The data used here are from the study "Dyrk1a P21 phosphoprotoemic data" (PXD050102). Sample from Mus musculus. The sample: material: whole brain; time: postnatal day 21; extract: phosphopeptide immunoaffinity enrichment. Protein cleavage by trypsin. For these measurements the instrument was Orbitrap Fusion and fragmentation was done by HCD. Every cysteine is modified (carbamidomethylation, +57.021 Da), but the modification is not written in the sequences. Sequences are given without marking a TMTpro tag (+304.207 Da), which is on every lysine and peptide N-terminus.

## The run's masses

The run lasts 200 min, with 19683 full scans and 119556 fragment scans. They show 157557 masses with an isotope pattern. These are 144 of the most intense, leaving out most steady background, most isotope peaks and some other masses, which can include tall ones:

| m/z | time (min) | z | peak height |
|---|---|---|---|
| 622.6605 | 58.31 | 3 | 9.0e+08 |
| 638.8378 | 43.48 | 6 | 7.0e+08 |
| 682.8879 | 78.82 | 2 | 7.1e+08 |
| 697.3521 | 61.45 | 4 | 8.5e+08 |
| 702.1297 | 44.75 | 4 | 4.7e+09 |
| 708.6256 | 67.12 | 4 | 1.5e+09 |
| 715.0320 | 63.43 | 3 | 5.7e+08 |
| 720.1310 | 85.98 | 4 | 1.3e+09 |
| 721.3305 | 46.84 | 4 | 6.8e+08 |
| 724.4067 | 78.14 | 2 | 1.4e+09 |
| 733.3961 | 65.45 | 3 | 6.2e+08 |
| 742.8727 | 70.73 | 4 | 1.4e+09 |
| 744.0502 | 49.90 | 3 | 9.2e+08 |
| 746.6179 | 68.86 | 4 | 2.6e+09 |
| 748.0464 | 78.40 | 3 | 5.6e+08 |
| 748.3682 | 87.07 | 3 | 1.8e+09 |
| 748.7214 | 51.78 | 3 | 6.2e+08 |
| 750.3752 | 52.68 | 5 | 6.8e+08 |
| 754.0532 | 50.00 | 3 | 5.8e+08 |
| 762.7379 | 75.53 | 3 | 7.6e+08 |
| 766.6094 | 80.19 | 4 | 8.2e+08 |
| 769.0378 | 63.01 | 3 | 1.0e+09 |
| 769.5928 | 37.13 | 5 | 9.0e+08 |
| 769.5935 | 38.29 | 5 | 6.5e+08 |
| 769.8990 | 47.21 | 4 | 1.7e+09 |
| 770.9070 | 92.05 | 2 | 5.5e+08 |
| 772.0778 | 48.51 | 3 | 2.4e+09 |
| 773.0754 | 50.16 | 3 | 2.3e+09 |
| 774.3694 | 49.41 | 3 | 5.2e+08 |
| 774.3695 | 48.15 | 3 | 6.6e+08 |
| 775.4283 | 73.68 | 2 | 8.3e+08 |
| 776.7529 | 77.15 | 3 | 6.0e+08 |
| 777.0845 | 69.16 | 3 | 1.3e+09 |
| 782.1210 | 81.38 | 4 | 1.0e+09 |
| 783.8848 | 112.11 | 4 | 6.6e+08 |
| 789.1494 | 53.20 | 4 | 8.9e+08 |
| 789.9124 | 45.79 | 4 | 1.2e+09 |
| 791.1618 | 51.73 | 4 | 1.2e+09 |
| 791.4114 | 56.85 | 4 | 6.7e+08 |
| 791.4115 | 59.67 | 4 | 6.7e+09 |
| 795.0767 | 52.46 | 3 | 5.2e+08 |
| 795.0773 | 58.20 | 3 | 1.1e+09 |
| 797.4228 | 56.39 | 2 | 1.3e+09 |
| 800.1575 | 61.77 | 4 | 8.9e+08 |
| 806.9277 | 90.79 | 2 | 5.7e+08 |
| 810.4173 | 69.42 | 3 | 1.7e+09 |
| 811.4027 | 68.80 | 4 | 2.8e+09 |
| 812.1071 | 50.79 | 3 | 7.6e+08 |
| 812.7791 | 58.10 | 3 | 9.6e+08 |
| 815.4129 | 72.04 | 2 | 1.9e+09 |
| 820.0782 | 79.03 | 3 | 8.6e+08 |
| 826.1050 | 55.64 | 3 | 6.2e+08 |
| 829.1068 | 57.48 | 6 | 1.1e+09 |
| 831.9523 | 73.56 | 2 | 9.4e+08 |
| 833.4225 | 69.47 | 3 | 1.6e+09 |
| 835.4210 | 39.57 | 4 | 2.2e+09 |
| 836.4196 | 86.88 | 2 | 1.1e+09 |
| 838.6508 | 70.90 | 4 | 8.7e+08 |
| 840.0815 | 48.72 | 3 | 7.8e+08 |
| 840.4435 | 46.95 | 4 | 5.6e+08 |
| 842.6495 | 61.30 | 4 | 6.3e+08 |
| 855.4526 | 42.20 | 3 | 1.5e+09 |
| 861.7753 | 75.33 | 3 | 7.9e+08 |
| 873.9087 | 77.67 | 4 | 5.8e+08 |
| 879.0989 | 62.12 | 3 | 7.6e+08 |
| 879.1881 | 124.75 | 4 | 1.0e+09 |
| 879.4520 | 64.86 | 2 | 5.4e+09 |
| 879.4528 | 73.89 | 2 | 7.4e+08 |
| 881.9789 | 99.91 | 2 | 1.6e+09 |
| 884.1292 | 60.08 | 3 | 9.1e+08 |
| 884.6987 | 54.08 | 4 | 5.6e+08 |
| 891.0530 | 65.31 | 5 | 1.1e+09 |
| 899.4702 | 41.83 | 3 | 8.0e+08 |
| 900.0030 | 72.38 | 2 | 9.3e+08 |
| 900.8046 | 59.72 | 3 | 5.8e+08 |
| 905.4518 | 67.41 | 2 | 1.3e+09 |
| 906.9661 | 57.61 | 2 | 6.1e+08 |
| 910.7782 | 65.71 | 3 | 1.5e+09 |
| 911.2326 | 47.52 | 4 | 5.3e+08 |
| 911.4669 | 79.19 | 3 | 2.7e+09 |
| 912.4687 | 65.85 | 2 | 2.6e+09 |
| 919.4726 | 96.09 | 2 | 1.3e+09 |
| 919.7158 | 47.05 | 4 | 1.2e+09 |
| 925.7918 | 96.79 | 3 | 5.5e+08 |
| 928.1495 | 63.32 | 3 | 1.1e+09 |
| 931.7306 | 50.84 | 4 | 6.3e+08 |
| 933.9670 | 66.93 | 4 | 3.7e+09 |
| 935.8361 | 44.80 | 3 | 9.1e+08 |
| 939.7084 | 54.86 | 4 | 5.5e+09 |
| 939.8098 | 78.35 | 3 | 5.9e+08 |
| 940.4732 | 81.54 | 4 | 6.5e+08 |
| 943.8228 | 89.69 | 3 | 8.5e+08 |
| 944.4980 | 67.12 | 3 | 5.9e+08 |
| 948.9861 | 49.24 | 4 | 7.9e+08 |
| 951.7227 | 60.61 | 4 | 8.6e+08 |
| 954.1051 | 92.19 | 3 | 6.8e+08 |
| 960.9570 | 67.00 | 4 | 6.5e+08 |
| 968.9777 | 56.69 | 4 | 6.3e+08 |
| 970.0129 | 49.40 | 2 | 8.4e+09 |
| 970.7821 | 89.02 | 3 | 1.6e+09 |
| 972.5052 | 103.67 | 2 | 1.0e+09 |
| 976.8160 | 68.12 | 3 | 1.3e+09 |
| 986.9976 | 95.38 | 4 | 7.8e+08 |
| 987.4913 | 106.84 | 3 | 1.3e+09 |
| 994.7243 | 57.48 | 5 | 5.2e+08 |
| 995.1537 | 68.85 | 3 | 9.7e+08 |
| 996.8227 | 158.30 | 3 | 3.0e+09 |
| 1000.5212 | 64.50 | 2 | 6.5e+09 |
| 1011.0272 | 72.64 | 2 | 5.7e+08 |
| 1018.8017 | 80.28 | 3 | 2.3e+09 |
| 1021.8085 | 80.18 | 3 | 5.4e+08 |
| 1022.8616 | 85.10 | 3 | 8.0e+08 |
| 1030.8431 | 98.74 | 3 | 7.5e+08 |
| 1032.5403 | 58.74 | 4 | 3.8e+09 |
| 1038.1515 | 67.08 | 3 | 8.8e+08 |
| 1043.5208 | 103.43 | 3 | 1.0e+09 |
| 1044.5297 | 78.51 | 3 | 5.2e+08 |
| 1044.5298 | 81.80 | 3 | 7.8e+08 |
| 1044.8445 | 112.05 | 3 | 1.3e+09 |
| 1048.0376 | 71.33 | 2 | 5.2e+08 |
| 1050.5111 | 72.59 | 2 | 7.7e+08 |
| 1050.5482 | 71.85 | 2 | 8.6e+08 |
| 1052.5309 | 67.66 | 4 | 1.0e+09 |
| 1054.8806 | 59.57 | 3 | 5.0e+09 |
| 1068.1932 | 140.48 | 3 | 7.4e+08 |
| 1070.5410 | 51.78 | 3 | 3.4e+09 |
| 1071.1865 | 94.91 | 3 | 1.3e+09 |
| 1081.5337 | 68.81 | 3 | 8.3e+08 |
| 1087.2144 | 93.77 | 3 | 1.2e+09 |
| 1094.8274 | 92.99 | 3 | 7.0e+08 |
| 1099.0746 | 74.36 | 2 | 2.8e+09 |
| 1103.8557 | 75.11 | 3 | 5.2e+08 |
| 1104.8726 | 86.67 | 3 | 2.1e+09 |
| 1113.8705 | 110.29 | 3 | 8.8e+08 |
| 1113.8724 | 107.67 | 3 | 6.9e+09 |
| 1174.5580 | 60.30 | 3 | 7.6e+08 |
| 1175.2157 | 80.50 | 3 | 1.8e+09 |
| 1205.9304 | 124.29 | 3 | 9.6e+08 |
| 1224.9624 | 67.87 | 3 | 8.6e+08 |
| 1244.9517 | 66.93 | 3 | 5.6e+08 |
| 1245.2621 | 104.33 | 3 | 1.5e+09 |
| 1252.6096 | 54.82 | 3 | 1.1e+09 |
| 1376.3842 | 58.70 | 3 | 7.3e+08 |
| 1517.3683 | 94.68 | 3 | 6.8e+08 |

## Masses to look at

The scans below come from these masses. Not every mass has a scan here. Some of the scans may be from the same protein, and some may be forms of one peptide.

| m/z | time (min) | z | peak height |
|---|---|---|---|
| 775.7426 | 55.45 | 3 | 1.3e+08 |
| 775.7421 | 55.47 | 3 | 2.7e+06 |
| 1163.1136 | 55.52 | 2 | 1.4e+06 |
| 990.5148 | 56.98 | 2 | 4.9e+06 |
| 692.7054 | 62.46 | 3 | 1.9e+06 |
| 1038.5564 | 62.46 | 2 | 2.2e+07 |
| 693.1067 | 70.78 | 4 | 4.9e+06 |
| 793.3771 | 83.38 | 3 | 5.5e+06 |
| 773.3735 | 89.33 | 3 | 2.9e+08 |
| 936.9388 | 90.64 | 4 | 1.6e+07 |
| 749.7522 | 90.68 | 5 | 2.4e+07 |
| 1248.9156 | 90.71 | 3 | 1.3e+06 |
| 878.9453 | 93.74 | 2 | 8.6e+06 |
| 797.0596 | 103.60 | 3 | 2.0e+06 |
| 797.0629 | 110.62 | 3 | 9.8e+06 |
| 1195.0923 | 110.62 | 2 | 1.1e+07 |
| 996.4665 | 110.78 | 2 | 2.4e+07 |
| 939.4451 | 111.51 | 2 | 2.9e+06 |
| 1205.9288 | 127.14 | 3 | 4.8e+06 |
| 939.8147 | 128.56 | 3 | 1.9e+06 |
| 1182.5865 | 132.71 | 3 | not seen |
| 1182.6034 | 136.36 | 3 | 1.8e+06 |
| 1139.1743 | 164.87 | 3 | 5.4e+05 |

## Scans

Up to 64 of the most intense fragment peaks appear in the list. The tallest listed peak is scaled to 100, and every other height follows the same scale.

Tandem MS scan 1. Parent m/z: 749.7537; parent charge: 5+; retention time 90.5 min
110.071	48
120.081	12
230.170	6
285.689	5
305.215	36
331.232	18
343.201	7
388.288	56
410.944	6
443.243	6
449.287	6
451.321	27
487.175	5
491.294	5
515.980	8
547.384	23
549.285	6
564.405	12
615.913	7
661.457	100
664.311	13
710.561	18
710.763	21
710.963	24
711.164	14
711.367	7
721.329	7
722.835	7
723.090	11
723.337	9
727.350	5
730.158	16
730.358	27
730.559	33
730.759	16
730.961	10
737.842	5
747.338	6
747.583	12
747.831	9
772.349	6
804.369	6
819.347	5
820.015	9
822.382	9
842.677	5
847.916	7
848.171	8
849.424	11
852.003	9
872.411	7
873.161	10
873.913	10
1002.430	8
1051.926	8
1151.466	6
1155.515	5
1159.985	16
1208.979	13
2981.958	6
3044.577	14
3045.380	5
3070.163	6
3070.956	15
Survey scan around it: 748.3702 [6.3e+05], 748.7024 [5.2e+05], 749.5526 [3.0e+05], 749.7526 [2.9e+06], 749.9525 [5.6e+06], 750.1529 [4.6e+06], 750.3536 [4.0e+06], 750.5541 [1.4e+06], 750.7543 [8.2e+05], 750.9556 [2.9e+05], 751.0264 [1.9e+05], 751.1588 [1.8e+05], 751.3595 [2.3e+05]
Best hit: EDDGTFGEYRS[Phospho]FES[Phospho]DAEDHKPLK, probability 0.95
Protein: Isoform 3 of Neuronal cell adhesion molecule (Nrcam, Q810U4-3)
Fragment annotation:
110.07	Imm-H
120.08	Imm-F
305.22	tag ion
331.23	y3^2
410.94	y5^3
449.29	y6^3
451.32	y1
515.98	y8^3
547.38	y4^2
549.29	b2
564.41	y2
615.91	y5^2
661.46	y3
664.31	b3
721.33	b4
730.16	precursor-H3PO4^5
730.36	precursor-H3PO4^5+i
730.56	precursor-H3PO4^5+2i
730.76	precursor-H3PO4^5+3i
737.84	b10^2
772.35	b11-H3PO4^2
804.37	b5-H2O
822.38	b5
1151.47	b17-H3PO4^2
1155.52	b8
1208.98	b18-H3PO4^2

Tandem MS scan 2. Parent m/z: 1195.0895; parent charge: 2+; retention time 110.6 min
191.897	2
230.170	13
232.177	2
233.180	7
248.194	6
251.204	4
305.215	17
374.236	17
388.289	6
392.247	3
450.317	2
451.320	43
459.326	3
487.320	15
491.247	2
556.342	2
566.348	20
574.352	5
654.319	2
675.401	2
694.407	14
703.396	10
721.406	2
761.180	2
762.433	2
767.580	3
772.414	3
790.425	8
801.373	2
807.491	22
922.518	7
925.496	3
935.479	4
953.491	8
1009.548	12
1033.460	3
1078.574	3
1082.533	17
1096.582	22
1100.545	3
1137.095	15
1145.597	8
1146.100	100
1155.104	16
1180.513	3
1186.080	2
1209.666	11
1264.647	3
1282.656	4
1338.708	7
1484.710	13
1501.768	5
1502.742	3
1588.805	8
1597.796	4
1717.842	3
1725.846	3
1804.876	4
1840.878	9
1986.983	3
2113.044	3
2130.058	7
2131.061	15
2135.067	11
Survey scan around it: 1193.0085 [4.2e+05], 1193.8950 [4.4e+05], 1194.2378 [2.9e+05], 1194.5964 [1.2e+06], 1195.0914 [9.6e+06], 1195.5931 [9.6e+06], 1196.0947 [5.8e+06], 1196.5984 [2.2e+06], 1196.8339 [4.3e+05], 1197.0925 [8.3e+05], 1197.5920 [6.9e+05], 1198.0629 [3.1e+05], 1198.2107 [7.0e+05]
Best hit: S[Phospho]LSESYELSSDLQDK, probability 0.98
Protein: IQ motif and SEC7 domain-containing protein 1 (Iqsec1, Q8R0S2)
Fragment annotation:
305.22	tag ion
451.32	y1
487.32	b2-H3PO4
566.35	y2
574.35	b3-H3PO4
654.32	b3-H2O
694.41	y3
703.40	b4-H3PO4
790.43	b5-H3PO4
801.37	b4
807.49	y4
922.52	y5
953.49	b6-H3PO4
1009.55	y6
1033.46	b6-H2O
1078.57	y7-H2O
1082.53	b7-H3PO4
1096.58	y7
1146.10	precursor-H3PO4^2
1180.51	b7
1186.08	precursor-H2O^2
1209.67	y8
1282.66	b9-H3PO4
1338.71	y9
1484.71	b11-H3PO4
1501.77	y10
1588.81	y11
1597.80	b12-H3PO4
1717.84	y12
1725.85	b13-H3PO4
1804.88	y13
1840.88	b14-H3PO4

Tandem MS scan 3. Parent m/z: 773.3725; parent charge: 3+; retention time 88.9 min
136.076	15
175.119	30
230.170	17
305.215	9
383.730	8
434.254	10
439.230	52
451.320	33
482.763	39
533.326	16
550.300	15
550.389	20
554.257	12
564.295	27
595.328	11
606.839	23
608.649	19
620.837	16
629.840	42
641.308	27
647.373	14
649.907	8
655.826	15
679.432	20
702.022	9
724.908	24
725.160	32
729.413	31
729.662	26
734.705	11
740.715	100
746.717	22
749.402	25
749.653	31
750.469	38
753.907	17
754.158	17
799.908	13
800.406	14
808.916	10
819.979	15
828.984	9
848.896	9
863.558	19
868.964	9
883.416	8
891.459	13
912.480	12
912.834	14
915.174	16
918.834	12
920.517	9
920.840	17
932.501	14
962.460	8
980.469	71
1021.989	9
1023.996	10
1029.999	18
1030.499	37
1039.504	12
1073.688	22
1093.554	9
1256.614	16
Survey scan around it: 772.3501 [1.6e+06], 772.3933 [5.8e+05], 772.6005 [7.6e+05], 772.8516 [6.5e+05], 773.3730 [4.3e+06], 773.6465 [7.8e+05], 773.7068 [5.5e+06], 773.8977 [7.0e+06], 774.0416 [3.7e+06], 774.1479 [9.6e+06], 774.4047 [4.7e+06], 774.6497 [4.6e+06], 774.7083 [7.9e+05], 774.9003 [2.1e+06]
Best hit: GTFRES[Phospho]YIPTVEDTYR, probability 0.98
Protein: GTP-binding protein Di-Ras2 (Diras2, Q5PR73)
Fragment annotation:
136.08	Imm-Y
175.12	y1
305.22	tag ion
383.73	b4^2
439.23	y3
482.76	b6-H3PO4^2
554.26	y4
564.30	b7-H3PO4^2
620.84	b8-H3PO4^2
740.72	precursor-H3PO4^3
883.42	y7
891.46	b13-H3PO4^2
962.46	y8-H2O
980.47	y8
1093.55	y9
1256.61	y10

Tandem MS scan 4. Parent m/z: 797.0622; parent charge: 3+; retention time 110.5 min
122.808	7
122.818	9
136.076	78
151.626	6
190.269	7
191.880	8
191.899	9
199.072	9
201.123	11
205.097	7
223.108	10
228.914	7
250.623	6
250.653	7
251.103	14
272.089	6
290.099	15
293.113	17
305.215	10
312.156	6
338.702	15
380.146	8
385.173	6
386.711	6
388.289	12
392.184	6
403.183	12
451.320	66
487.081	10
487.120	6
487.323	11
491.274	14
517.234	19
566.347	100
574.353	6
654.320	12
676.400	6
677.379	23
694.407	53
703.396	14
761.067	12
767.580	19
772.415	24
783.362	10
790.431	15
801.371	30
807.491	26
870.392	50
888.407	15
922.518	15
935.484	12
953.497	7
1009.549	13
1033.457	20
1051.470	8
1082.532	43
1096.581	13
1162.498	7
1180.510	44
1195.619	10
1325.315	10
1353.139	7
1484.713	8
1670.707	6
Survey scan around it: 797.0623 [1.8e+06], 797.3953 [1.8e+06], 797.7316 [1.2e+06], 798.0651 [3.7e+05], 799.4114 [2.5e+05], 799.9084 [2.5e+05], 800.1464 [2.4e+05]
The same neutral mass as scan 2, in a different charge state and at about the same time. Recurring here: that scan's b7, y1, y2, y3, y4, y5, y6 and y7.
Best hit: S[Phospho]LSESYELSSDLQDK, probability 0.95
Protein: IQ motif and SEC7 domain-containing protein 1 (Iqsec1, Q8R0S2)
Fragment annotation:
136.08	Imm-Y
201.12	internal-LS
223.11	internal-SY-CO
251.10	internal-SY
272.09	internal-SSD-H2O
290.10	internal-SSD
293.11	internal-YE
305.22	tag ion
338.70	y3-H2O^2
380.15	internal-ESY
403.18	internal-LSSD
451.32	y1
487.32	b2-H3PO4
566.35	y2
574.35	b3-H3PO4
654.32	b3-H2O
676.40	y3-H2O
677.38	y3-NH3
694.41	y3
703.40	b4-H3PO4
783.36	b4-H2O
790.43	b5-H3PO4
801.37	b4
807.49	y4
870.39	b5-H2O
888.41	b5
922.52	y5
953.50	b6-H3PO4
1009.55	y6
1033.46	b6-H2O
1051.47	b6
1082.53	b7-H3PO4
1096.58	y7
1162.50	b7-H2O
1180.51	b7
1195.62	b8-H3PO4
1484.71	b11-H3PO4

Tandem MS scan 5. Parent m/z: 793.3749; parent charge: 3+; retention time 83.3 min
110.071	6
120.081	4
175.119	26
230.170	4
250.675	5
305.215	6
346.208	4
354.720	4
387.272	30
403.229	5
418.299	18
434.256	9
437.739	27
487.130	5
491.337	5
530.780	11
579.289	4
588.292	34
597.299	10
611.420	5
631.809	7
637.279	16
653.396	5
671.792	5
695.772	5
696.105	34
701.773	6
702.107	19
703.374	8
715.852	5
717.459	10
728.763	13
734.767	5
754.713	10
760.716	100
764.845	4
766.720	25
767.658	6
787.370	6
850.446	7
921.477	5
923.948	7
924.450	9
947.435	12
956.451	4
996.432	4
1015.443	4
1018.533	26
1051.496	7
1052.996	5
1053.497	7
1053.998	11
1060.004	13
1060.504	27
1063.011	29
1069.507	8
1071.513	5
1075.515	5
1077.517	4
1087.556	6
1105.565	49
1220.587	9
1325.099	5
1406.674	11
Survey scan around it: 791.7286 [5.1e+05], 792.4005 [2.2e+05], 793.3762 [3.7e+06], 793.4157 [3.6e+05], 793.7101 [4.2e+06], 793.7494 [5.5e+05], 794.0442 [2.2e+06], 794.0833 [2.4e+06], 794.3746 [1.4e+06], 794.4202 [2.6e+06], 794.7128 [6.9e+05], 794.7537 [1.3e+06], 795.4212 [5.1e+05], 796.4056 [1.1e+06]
Best hit: ETRNS[Phospho]WDSPAFSNDVIR, probability 0.98
Protein: IQ motif and SEC7 domain-containing protein 1 (Iqsec1, Q8R0S2)
Fragment annotation:
120.08	Imm-F
175.12	y1
305.22	tag ion
346.21	b3^2
387.27	y3
403.23	b4^2
434.26	b1
437.74	b5-H3PO4^2
530.78	b6-H3PO4^2
588.29	b7-H3PO4^2
631.81	b8-H3PO4^2
637.28	b7^2
671.79	b8-H2O^2
703.37	y6
715.85	b10-H3PO4^2
760.72	precursor-H3PO4^3
764.85	b10^2
787.37	precursor-H2O^3
850.45	y7
921.48	y8
923.95	y16-H3PO4^2
924.45	y16-H3PO4^2+i
947.44	b14-H3PO4^2
996.43	b14^2
1018.53	y9
1087.56	y10-H2O
1105.57	y10
1220.59	y11
1406.67	y12

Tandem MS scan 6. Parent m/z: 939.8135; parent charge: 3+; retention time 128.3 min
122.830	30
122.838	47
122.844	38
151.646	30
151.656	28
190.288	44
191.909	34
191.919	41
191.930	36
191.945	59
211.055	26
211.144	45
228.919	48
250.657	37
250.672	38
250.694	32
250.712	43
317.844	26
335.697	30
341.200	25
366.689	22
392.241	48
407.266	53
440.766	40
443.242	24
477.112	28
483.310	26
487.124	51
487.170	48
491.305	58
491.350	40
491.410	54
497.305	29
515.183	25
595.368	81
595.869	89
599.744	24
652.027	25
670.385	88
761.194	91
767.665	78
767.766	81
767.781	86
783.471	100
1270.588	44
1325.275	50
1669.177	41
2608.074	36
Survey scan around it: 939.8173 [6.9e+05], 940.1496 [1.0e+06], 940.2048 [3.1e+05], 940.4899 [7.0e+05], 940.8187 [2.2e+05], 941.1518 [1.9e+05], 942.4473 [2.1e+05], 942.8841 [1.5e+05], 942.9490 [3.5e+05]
Best hit: VEHLPLLTIEPPSDS[Phospho]SVELSDR, probability 0.20 / VEHLPLLTIEPPSDSS[Phospho]VELSDR, probability 0.15 / VEHLPLLTIEPPSDSSVELS[Phospho]DR, probability 0.10 / VEHLPLLT[Phospho]IEPPSDSSVELSDR, probability 0.10
Protein: IQ motif and SEC7 domain-containing protein 1 (Iqsec1, Q8R0S2), if the peptide is right
Fragment annotation for the leading candidate:
335.70	b3^2
392.24	b4^2
440.77	b5^2
497.31	b6^2
595.37	b8-H2O^2
595.87	b8-H2O^2+i
670.39	b3
783.47	b4
1270.59	y12-H3PO4

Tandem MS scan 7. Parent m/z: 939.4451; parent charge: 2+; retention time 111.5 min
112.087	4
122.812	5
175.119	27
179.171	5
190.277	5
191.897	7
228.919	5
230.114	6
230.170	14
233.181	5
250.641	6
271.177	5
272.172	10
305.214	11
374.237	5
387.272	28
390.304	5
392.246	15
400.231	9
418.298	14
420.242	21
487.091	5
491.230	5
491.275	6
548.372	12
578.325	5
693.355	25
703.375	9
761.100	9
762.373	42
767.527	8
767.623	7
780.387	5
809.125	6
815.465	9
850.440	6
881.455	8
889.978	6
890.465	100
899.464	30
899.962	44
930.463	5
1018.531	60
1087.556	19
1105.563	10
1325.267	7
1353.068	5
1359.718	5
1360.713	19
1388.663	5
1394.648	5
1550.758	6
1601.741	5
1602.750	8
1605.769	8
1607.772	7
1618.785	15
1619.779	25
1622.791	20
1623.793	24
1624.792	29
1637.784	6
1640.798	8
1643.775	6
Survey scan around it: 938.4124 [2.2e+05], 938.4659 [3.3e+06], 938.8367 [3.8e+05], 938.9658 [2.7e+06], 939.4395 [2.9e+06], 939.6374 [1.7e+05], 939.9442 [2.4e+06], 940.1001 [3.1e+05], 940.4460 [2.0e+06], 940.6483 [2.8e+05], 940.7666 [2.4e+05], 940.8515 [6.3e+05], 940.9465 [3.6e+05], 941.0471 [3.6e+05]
Relative to scan 5, the neutral mass is about 500.23 Da lighter. Recurring here: scan 5's y1, y3, y6, y7 and y9.
Best hit: SWDS[Phospho]PAFSNDVIR, probability 0.99
Protein: IQ motif and SEC7 domain-containing protein 1 (Iqsec1, Q8R0S2)
Fragment annotation:
112.09	Imm-R-NH3
175.12	y1
271.18	y2-NH3
305.21	tag ion
387.27	y3
392.25	b1
578.33	b2
693.36	b3
703.38	y6
762.37	b4-H3PO4
850.44	y7
930.46	b6-H3PO4
1018.53	y9
1087.56	y10-H3PO4
1388.66	y12-H3PO4

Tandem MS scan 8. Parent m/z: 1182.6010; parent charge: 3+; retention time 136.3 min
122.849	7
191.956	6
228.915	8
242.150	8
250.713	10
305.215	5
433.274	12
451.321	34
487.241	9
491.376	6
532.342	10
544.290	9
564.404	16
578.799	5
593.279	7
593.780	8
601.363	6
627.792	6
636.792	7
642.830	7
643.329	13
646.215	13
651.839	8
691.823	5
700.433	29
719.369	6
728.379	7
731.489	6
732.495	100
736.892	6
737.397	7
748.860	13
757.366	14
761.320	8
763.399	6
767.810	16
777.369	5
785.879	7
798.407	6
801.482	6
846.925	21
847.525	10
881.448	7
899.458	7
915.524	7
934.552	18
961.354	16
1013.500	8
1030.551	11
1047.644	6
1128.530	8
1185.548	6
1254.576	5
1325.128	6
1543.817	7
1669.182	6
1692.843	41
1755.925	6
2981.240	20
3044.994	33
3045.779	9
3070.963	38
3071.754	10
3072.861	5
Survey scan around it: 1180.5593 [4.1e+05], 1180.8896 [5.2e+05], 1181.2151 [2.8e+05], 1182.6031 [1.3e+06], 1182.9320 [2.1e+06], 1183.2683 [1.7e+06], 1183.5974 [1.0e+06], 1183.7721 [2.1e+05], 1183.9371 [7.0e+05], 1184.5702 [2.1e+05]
Best hit: QVS[Phospho]VTNDGSQLGALVPSECGDLSDPALK, probability 0.99
Protein: IQ motif and SEC7 domain-containing protein 1 (Iqsec1, Q8R0S2)
Fragment annotation:
242.15	internal-QL
305.22	tag ion
433.27	b1
451.32	y1
532.34	b2
564.40	y2
601.36	b3-H3PO4
646.22	internal-PSECGD
700.43	b4-H3PO4
732.50	y4
798.41	b4
801.48	b5-H3PO4
846.93	y13^2
847.53	y5
881.45	b5-H2O
899.46	b5
915.52	b6-H3PO4
934.55	y6
1013.50	b6
1030.55	b7-H3PO4
1047.64	y7
1128.53	b7
1185.55	b8
1254.58	b9-H2O
1543.82	b13-H3PO4
1692.84	y13

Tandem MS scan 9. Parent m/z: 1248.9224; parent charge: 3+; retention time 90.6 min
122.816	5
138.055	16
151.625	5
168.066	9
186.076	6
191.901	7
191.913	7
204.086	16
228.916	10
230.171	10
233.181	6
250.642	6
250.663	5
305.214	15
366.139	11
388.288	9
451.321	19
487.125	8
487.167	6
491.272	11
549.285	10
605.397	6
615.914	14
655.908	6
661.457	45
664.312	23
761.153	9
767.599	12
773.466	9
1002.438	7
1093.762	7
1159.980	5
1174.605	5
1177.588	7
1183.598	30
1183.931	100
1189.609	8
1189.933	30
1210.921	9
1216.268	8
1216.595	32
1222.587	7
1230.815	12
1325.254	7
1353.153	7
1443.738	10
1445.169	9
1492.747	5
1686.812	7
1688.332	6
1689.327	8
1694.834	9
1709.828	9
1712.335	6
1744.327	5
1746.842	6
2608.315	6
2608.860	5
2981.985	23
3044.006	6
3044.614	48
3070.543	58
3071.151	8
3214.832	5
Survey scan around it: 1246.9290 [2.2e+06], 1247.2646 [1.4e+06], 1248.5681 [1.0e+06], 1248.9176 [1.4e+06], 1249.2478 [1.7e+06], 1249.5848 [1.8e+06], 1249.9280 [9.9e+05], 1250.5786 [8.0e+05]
Best hit: EDDGT[Phospho]FGEYRS[Phospho]FESDAEDHKPLK, probability 0.30 / EDDGT[Phospho]FGEYRSFES[Phospho]DAEDHKPLK, probability 0.25 / EDDGT[Phospho]FGEY[Phospho]RSFESDAEDHKPLK, probability 0.15 / EDDGTFGEYRS[Phospho]FES[Phospho]DAEDHKPLK, probability 0.05
Protein: Isoform 3 of Neuronal cell adhesion molecule (Nrcam, Q810U4-3)
Fragment annotation for the leading candidate:
305.21	tag ion
451.32	y1
549.29	b2
615.91	y5^2
661.46	y3
664.31	b3
773.47	y8^2
1093.76	y4
1216.27	precursor-H3PO4^3
1216.60	precursor-H3PO4^3+i
1230.82	y5

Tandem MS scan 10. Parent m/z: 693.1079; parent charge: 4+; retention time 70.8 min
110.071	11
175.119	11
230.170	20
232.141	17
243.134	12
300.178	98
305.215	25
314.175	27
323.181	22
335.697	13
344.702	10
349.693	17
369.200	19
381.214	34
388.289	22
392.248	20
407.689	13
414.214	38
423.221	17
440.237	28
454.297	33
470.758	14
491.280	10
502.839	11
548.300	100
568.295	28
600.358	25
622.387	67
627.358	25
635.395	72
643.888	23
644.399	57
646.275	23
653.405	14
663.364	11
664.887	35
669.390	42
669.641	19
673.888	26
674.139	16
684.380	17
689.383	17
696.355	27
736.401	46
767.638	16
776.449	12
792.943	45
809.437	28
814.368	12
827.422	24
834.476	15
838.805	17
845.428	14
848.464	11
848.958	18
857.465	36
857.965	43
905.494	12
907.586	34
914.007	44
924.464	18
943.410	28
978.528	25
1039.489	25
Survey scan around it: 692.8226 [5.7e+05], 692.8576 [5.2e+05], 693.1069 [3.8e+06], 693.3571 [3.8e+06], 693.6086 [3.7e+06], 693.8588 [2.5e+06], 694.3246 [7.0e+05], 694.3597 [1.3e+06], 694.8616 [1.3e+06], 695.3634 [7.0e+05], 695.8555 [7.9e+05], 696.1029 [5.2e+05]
Best hit: SSS[Phospho]PAELELKDDLQQAHGR, probability 0.60 / SS[Phospho]SPAELELKDDLQQAHGR, probability 0.35
Protein: Ral GTPase-activating protein subunit alpha-2 (Ralgapa2, A3KGS3)
Fragment annotation for the leading candidate:
110.07	Imm-H
175.12	y1
232.14	y2
305.22	tag ion
369.20	y3
392.25	b1
440.24	y4
548.30	b3-H3PO4
568.30	y5
646.28	b3
663.36	internal-KDD
696.36	y6
736.40	y10^2
776.45	internal-LKDD
792.94	y11^2
809.44	y7
814.37	b5
845.43	b6-H3PO4
848.46	y12-H2O^2
848.96	y12-NH3^2
857.47	y12^2
857.97	y12^2+i
905.49	y13-NH3^2
914.01	y13^2
924.46	y8
943.41	b6
978.53	y14^2
1039.49	y9

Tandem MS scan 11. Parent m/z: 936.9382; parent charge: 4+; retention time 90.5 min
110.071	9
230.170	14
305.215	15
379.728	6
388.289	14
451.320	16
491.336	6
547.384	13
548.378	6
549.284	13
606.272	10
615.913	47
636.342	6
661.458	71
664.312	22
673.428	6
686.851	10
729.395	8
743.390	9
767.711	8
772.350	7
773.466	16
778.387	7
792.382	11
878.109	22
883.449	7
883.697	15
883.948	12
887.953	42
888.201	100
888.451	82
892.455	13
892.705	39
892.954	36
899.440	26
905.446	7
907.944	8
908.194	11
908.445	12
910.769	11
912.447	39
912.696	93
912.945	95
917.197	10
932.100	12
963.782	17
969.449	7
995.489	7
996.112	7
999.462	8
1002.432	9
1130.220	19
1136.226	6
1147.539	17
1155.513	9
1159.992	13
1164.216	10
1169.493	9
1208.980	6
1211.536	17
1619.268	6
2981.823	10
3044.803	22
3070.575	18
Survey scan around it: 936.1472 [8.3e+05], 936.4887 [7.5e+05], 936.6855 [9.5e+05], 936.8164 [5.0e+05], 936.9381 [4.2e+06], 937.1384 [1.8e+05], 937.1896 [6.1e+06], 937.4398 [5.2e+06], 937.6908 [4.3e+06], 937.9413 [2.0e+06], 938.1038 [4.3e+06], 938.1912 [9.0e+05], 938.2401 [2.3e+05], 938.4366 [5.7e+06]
Same neutral mass as scan 1, in a different charge state and at about the same time. The peaks in common include that scan's b2, b3, b8, y1, y3, y4^2 and y5^2.
Best hit: EDDGTFGEYRS[Phospho]FES[Phospho]DAEDHKPLK, probability 0.85 / EDDGTFGEY[Phospho]RS[Phospho]FESDAEDHKPLK, probability 0.05 / EDDGTFGEY[Phospho]RSFES[Phospho]DAEDHKPLK, probability 0.05
Protein: Isoform 3 of Neuronal cell adhesion molecule (Nrcam, Q810U4-3)
Fragment annotation for the leading candidate:
110.07	Imm-H
305.22	tag ion
451.32	y1
547.38	y4^2
549.28	b2
615.91	y5^2
661.46	y3
664.31	b3
673.43	y6^2
772.35	b11-H3PO4^2
773.47	y8^2
912.45	precursor-H3PO4^4
912.70	precursor-H3PO4^4+i
912.95	precursor-H3PO4^4+2i
969.45	b6
1155.51	b8
1208.98	b18-H3PO4^2

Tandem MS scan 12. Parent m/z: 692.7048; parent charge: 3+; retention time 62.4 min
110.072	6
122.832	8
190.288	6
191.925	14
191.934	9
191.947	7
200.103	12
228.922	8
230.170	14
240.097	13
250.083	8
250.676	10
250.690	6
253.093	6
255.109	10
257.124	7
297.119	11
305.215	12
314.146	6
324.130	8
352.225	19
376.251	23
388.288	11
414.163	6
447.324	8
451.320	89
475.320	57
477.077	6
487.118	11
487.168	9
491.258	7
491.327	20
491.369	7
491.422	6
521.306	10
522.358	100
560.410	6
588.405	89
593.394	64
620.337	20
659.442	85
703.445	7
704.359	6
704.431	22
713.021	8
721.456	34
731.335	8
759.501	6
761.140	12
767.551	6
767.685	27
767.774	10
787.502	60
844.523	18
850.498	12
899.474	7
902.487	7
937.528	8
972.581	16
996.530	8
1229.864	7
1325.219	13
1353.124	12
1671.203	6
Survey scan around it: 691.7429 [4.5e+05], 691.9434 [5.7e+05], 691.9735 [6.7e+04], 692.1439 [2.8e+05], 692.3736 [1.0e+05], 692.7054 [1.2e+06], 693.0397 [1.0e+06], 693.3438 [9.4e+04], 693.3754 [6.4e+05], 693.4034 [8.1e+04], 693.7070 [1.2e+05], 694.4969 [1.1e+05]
Best hit: AVLAQGQS[Phospho]SEQAAK, probability 0.95
Protein: Protein deacetylase HDAC6 (Hdac6, Q9Z2V5)
Fragment annotation:
200.10	internal-AQ
257.12	internal-AQG
305.22	tag ion
314.15	internal-QGQ
376.25	b1
447.32	a2
451.32	y1
475.32	b2
522.36	y2
560.41	a3
588.41	b3
593.39	y3
659.44	b4
703.45	y4-H2O
704.43	y4-NH3
721.46	y4
759.50	a5
787.50	b5
844.52	b6
850.50	y5
937.53	y6
972.58	b7

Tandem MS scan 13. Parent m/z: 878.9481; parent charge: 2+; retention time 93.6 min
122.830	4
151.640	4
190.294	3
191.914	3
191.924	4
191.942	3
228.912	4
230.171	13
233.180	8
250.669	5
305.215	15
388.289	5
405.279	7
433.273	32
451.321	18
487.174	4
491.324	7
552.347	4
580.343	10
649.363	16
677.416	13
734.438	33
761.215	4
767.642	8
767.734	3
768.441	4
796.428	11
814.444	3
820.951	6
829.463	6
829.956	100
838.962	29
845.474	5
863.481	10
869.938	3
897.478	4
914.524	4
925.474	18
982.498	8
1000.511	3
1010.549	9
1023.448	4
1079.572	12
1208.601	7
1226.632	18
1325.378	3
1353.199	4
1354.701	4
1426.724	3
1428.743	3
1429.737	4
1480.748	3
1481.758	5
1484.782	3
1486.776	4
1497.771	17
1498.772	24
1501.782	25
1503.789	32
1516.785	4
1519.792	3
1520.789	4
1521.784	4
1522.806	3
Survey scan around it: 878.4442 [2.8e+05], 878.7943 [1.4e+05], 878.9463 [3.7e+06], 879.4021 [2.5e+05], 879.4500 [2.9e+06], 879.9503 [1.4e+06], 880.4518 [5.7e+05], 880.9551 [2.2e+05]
Best hit: QFS[Phospho]FEGPEK, probability 0.99
Protein: IQ motif and SEC7 domain-containing protein 1 (Iqsec1, Q8R0S2)
Fragment annotation:
305.22	tag ion
405.28	a1
433.27	b1
451.32	y1
552.35	a2
580.34	b2
649.36	b3-H3PO4
677.42	y3
734.44	y4
796.43	b4-H3PO4
829.96	precursor-H3PO4^2
845.47	y5-H2O
863.48	y5
869.94	precursor-H2O^2
925.47	b5-H3PO4
982.50	b6-H3PO4
1010.55	y6
1023.45	b5
1079.57	y7-H3PO4
1208.60	b8-H3PO4
1226.63	y8-H3PO4

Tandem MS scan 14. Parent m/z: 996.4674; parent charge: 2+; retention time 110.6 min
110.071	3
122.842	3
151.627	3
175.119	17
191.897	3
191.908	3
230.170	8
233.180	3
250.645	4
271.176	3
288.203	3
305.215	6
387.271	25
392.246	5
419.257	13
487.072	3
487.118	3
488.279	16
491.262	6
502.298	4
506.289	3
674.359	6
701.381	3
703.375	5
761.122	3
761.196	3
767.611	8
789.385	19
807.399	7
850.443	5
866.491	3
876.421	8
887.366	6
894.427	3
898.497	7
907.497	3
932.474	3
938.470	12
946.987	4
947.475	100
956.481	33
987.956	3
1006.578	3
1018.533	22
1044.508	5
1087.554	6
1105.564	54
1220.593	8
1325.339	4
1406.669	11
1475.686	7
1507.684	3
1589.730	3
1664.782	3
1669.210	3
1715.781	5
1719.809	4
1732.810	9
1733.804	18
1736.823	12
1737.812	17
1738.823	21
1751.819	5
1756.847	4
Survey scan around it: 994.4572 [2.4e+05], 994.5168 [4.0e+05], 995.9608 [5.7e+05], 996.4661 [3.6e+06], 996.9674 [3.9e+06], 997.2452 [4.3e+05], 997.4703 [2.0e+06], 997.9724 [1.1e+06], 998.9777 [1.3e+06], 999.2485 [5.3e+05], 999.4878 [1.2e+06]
Relative to scan 7, this peptide measures about 114.04 Da heavier. Shared peaks include that scan's y1, y3, y6, y7 and y9.
Best hit: NS[Phospho]WDSPAFSNDVIR, probability 0.99
Protein: IQ motif and SEC7 domain-containing protein 1 (Iqsec1, Q8R0S2)
Fragment annotation:
175.12	y1
271.18	y2-NH3
288.20	y2
305.22	tag ion
387.27	y3
419.26	b1
488.28	b2-H3PO4
502.30	y4
674.36	b3-H3PO4
703.38	y6
789.39	b4-H3PO4
850.44	y7
876.42	b5-H3PO4
887.37	b4
947.48	precursor-H3PO4^2
987.96	precursor-NH3^2
1018.53	y9
1044.51	b7-H3PO4
1087.55	y10-H2O
1105.56	y10
1220.59	y11
1406.67	y12
1475.69	y13-H3PO4
1507.68	b11-H3PO4

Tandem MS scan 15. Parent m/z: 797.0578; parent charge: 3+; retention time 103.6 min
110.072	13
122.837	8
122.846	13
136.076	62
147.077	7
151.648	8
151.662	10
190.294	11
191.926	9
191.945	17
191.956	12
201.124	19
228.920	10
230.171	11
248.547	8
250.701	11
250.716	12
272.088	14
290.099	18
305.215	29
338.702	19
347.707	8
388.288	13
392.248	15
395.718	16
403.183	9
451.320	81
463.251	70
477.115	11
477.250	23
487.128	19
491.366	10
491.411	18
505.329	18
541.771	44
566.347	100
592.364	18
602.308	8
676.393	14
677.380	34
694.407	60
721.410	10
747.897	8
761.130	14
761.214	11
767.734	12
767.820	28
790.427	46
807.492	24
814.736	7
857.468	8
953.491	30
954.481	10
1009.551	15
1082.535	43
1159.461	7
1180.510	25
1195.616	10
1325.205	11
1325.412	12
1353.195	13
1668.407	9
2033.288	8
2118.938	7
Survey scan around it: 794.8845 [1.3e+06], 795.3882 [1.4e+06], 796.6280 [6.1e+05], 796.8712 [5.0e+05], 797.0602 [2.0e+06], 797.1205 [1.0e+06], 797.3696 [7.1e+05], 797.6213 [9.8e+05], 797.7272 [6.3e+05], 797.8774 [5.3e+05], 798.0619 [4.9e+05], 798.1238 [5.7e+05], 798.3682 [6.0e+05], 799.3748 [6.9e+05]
Same neutral mass as scan 2, at another charge, but 7 min earlier. A modification may sit on another residue here, which would move the fragments between the two sites. The peaks in common include that scan's b7, y1, y2, y3, y4 and y6.
Best hit: SLSES[Phospho]YELSSDLQDK, probability 0.99
Protein: IQ motif and SEC7 domain-containing protein 1 (Iqsec1, Q8R0S2)
Fragment annotation:
136.08	Imm-Y
201.12	internal-LS
272.09	internal-SSD-H2O
290.10	internal-SSD
305.22	tag ion
338.70	y3-H2O^2
347.71	y3^2
392.25	b1
403.18	internal-LSSD
451.32	y1
505.33	b2
566.35	y2
592.36	b3
676.39	y3-H2O
677.38	y3-NH3
694.41	y3
721.41	b4
790.43	b5-H3PO4
807.49	y4
953.49	b6-H3PO4
1009.55	y6
1082.54	b7-H3PO4
1180.51	b7
1195.62	b8-H3PO4

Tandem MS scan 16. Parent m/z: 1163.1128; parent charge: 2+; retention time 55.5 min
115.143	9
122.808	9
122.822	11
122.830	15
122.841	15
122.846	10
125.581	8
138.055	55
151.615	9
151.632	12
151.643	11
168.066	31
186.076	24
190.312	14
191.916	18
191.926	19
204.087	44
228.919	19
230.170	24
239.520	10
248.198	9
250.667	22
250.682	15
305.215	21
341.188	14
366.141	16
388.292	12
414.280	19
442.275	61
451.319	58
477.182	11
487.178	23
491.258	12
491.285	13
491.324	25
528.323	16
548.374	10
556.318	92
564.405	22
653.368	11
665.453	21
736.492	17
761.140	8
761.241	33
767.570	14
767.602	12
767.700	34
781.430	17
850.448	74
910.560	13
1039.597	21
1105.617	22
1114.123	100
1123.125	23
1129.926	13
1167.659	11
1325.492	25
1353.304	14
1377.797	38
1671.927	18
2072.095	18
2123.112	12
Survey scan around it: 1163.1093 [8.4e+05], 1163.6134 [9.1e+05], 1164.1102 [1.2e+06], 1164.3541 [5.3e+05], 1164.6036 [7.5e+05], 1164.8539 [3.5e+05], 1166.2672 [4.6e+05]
Best hit: HNPQS[Phospho]PLQESSATLK, probability 0.99
Protein: Protein deacetylase HDAC6 (Hdac6, Q9Z2V5)
Fragment annotation:
305.22	tag ion
414.28	a1
442.28	b1
451.32	y1
528.32	a2
556.32	b2
564.41	y2
653.37	b3
665.45	y3
736.49	y4
781.43	b4
850.45	b5-H3PO4
910.56	y6
1039.60	y7
1114.12	precursor-H3PO4^2
1167.66	y8
1377.80	y10
1671.93	y13-H3PO4

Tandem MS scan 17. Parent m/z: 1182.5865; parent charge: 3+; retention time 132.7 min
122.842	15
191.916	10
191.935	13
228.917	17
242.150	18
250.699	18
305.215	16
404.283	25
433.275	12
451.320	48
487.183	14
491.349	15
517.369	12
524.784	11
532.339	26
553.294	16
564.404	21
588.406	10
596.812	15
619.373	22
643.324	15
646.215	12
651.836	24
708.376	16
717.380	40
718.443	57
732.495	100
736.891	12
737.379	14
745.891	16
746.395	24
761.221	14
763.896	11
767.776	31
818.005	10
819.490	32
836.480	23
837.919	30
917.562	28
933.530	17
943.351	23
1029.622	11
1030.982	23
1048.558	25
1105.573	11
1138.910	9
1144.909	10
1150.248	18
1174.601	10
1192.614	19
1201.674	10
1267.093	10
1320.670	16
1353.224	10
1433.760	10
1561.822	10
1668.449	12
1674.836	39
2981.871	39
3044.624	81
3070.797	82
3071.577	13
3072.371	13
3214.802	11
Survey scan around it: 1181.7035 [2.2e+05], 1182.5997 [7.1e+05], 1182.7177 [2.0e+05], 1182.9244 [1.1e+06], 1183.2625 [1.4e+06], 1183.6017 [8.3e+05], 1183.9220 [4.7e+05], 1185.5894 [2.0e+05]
The same precursor as scan 8, but 4 min earlier. A modification may sit on another residue here, which would move the fragments between the two sites. Shared peaks include that scan's b1, b2, y1, y2 and y4.
Best hit: QVSVTNDGSQLGALVPSECGDLS[Phospho]DPALK, probability 0.90
Protein: IQ motif and SEC7 domain-containing protein 1 (Iqsec1, Q8R0S2)
Fragment annotation:
242.15	internal-LGA
305.22	tag ion
433.28	b1
451.32	y1
532.34	b2
564.40	y2
619.37	b3
646.22	internal-PSECGD
718.44	b4
732.50	y4
819.49	b5
837.92	y13-H3PO4^2
933.53	b6
1029.62	y7-H3PO4
1048.56	b7
1105.57	b8
1174.60	b9-H2O
1192.61	b9
1201.67	y9-H3PO4
1320.67	b10
1433.76	b11
1561.82	b13
1674.84	y13-H3PO4

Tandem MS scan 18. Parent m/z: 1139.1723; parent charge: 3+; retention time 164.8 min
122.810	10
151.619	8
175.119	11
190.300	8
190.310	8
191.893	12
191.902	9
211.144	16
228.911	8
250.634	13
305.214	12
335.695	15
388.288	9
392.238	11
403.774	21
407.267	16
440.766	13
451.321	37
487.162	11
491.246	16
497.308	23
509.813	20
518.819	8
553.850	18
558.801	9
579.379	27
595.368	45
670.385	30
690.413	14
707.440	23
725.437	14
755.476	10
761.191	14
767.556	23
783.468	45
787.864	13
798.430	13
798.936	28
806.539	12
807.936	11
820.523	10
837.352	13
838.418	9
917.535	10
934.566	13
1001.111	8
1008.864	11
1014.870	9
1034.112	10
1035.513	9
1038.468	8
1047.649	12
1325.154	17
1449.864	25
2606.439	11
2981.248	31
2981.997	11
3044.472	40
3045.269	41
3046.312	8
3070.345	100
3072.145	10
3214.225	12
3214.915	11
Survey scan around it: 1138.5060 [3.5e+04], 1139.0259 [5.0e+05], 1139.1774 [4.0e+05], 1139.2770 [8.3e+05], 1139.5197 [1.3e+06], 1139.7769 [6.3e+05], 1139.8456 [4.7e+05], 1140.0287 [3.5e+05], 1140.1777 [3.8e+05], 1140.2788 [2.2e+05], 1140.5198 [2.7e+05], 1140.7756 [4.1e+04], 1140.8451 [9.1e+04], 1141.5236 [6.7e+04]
Best hit: VEHLPLLTIEPPS[Phospho]DSS[Phospho]VELS[Phospho]DRS[Phospho]DR, probability 0.20 / VEHLPLLTIEPPS[Phospho]DS[Phospho]SVELS[Phospho]DRS[Phospho]DR, probability 0.20 / VEHLPLLTIEPPSDS[Phospho]S[Phospho]VELS[Phospho]DRS[Phospho]DR, probability 0.15 / VEHLPLLTIEPPS[Phospho]DS[Phospho]S[Phospho]VELSDRS[Phospho]DR, probability 0.10
Protein: IQ motif and SEC7 domain-containing protein 1 (Iqsec1, Q8R0S2), if the peptide is right
Fragment annotation for the leading candidate:
175.12	y1
305.21	tag ion
335.70	b3^2
392.24	b4^2
440.77	b5^2
497.31	b6^2
553.85	b7^2
595.37	b8-H2O^2
670.39	b3
725.44	b10^2
755.48	a4
783.47	b4
1449.86	b10

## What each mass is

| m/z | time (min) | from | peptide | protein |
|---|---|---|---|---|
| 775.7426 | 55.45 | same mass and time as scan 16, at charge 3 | HNPQS[Phospho]PLQESSATLK | Hdac6 |
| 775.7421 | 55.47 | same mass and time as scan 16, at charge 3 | HNPQS[Phospho]PLQESSATLK | Hdac6 |
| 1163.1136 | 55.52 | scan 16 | HNPQS[Phospho]PLQESSATLK | Hdac6 |
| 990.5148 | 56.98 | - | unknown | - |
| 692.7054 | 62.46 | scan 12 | AVLAQGQS[Phospho]SEQAAK | Hdac6 |
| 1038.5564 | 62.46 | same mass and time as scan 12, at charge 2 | AVLAQGQS[Phospho]SEQAAK | Hdac6 |
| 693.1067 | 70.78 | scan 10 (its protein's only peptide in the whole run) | SSS[Phospho]PAELELKDDLQQAHGR (site uncertain) | Ralgapa2 (rests on one peptide) |
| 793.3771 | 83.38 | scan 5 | ETRNS[Phospho]WDSPAFSNDVIR | Iqsec1 |
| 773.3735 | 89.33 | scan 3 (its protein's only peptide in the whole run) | GTFRES[Phospho]YIPTVEDTYR | Diras2 (rests on one peptide) |
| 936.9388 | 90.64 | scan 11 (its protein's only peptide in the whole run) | EDDGTFGEYRS[Phospho]FES[Phospho]DAEDHKPLK (site uncertain) | Nrcam (rests on one peptide) |
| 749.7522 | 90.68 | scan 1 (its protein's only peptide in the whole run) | EDDGTFGEYRS[Phospho]FES[Phospho]DAEDHKPLK | Nrcam (rests on one peptide) |
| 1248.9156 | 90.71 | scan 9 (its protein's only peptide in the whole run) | EDDGT[Phospho]FGEYRS[Phospho]FESDAEDHKPLK (site uncertain) | Nrcam (rests on one peptide) |
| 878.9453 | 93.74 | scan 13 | QFS[Phospho]FEGPEK | Iqsec1 |
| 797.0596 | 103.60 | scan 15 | SLSES[Phospho]YELSSDLQDK | Iqsec1 |
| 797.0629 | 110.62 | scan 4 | S[Phospho]LSESYELSSDLQDK | Iqsec1 |
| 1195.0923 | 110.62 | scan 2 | S[Phospho]LSESYELSSDLQDK | Iqsec1 |
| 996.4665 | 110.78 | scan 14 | NS[Phospho]WDSPAFSNDVIR | Iqsec1 |
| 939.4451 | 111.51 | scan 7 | SWDS[Phospho]PAFSNDVIR | Iqsec1 |
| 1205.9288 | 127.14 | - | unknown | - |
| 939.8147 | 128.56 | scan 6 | VEHLPLLTIEPPSDS[Phospho]SVELSDR (only a guess) | Iqsec1, if the peptide is right |
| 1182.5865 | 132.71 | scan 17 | QVSVTNDGSQLGALVPSECGDLS[Phospho]DPALK | Iqsec1 |
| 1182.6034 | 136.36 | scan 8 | QVS[Phospho]VTNDGSQLGALVPSECGDLSDPALK | Iqsec1 |
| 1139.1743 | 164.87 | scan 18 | VEHLPLLTIEPPS[Phospho]DSS[Phospho]VELS[Phospho]DRS[Phospho]DR (only a guess) | Iqsec1, if the peptide is right |

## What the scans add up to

- Scans 2, 4, 5, 7, 8, 13, 14, 15 and 17: 6 peptides of IQ motif and SEC7 domain-containing protein 1 (Iqsec1, Q8R0S2). These scans cover residues 104-118, 177-185, 195-222 and 506-522 of its 961 residues. Scans 6 and 18 may belong here too.
- Scans 12 and 16: 2 peptides of Protein deacetylase HDAC6 (Hdac6, Q9Z2V5). These scans cover residues 17-31 and 902-915 of its 1149 residues.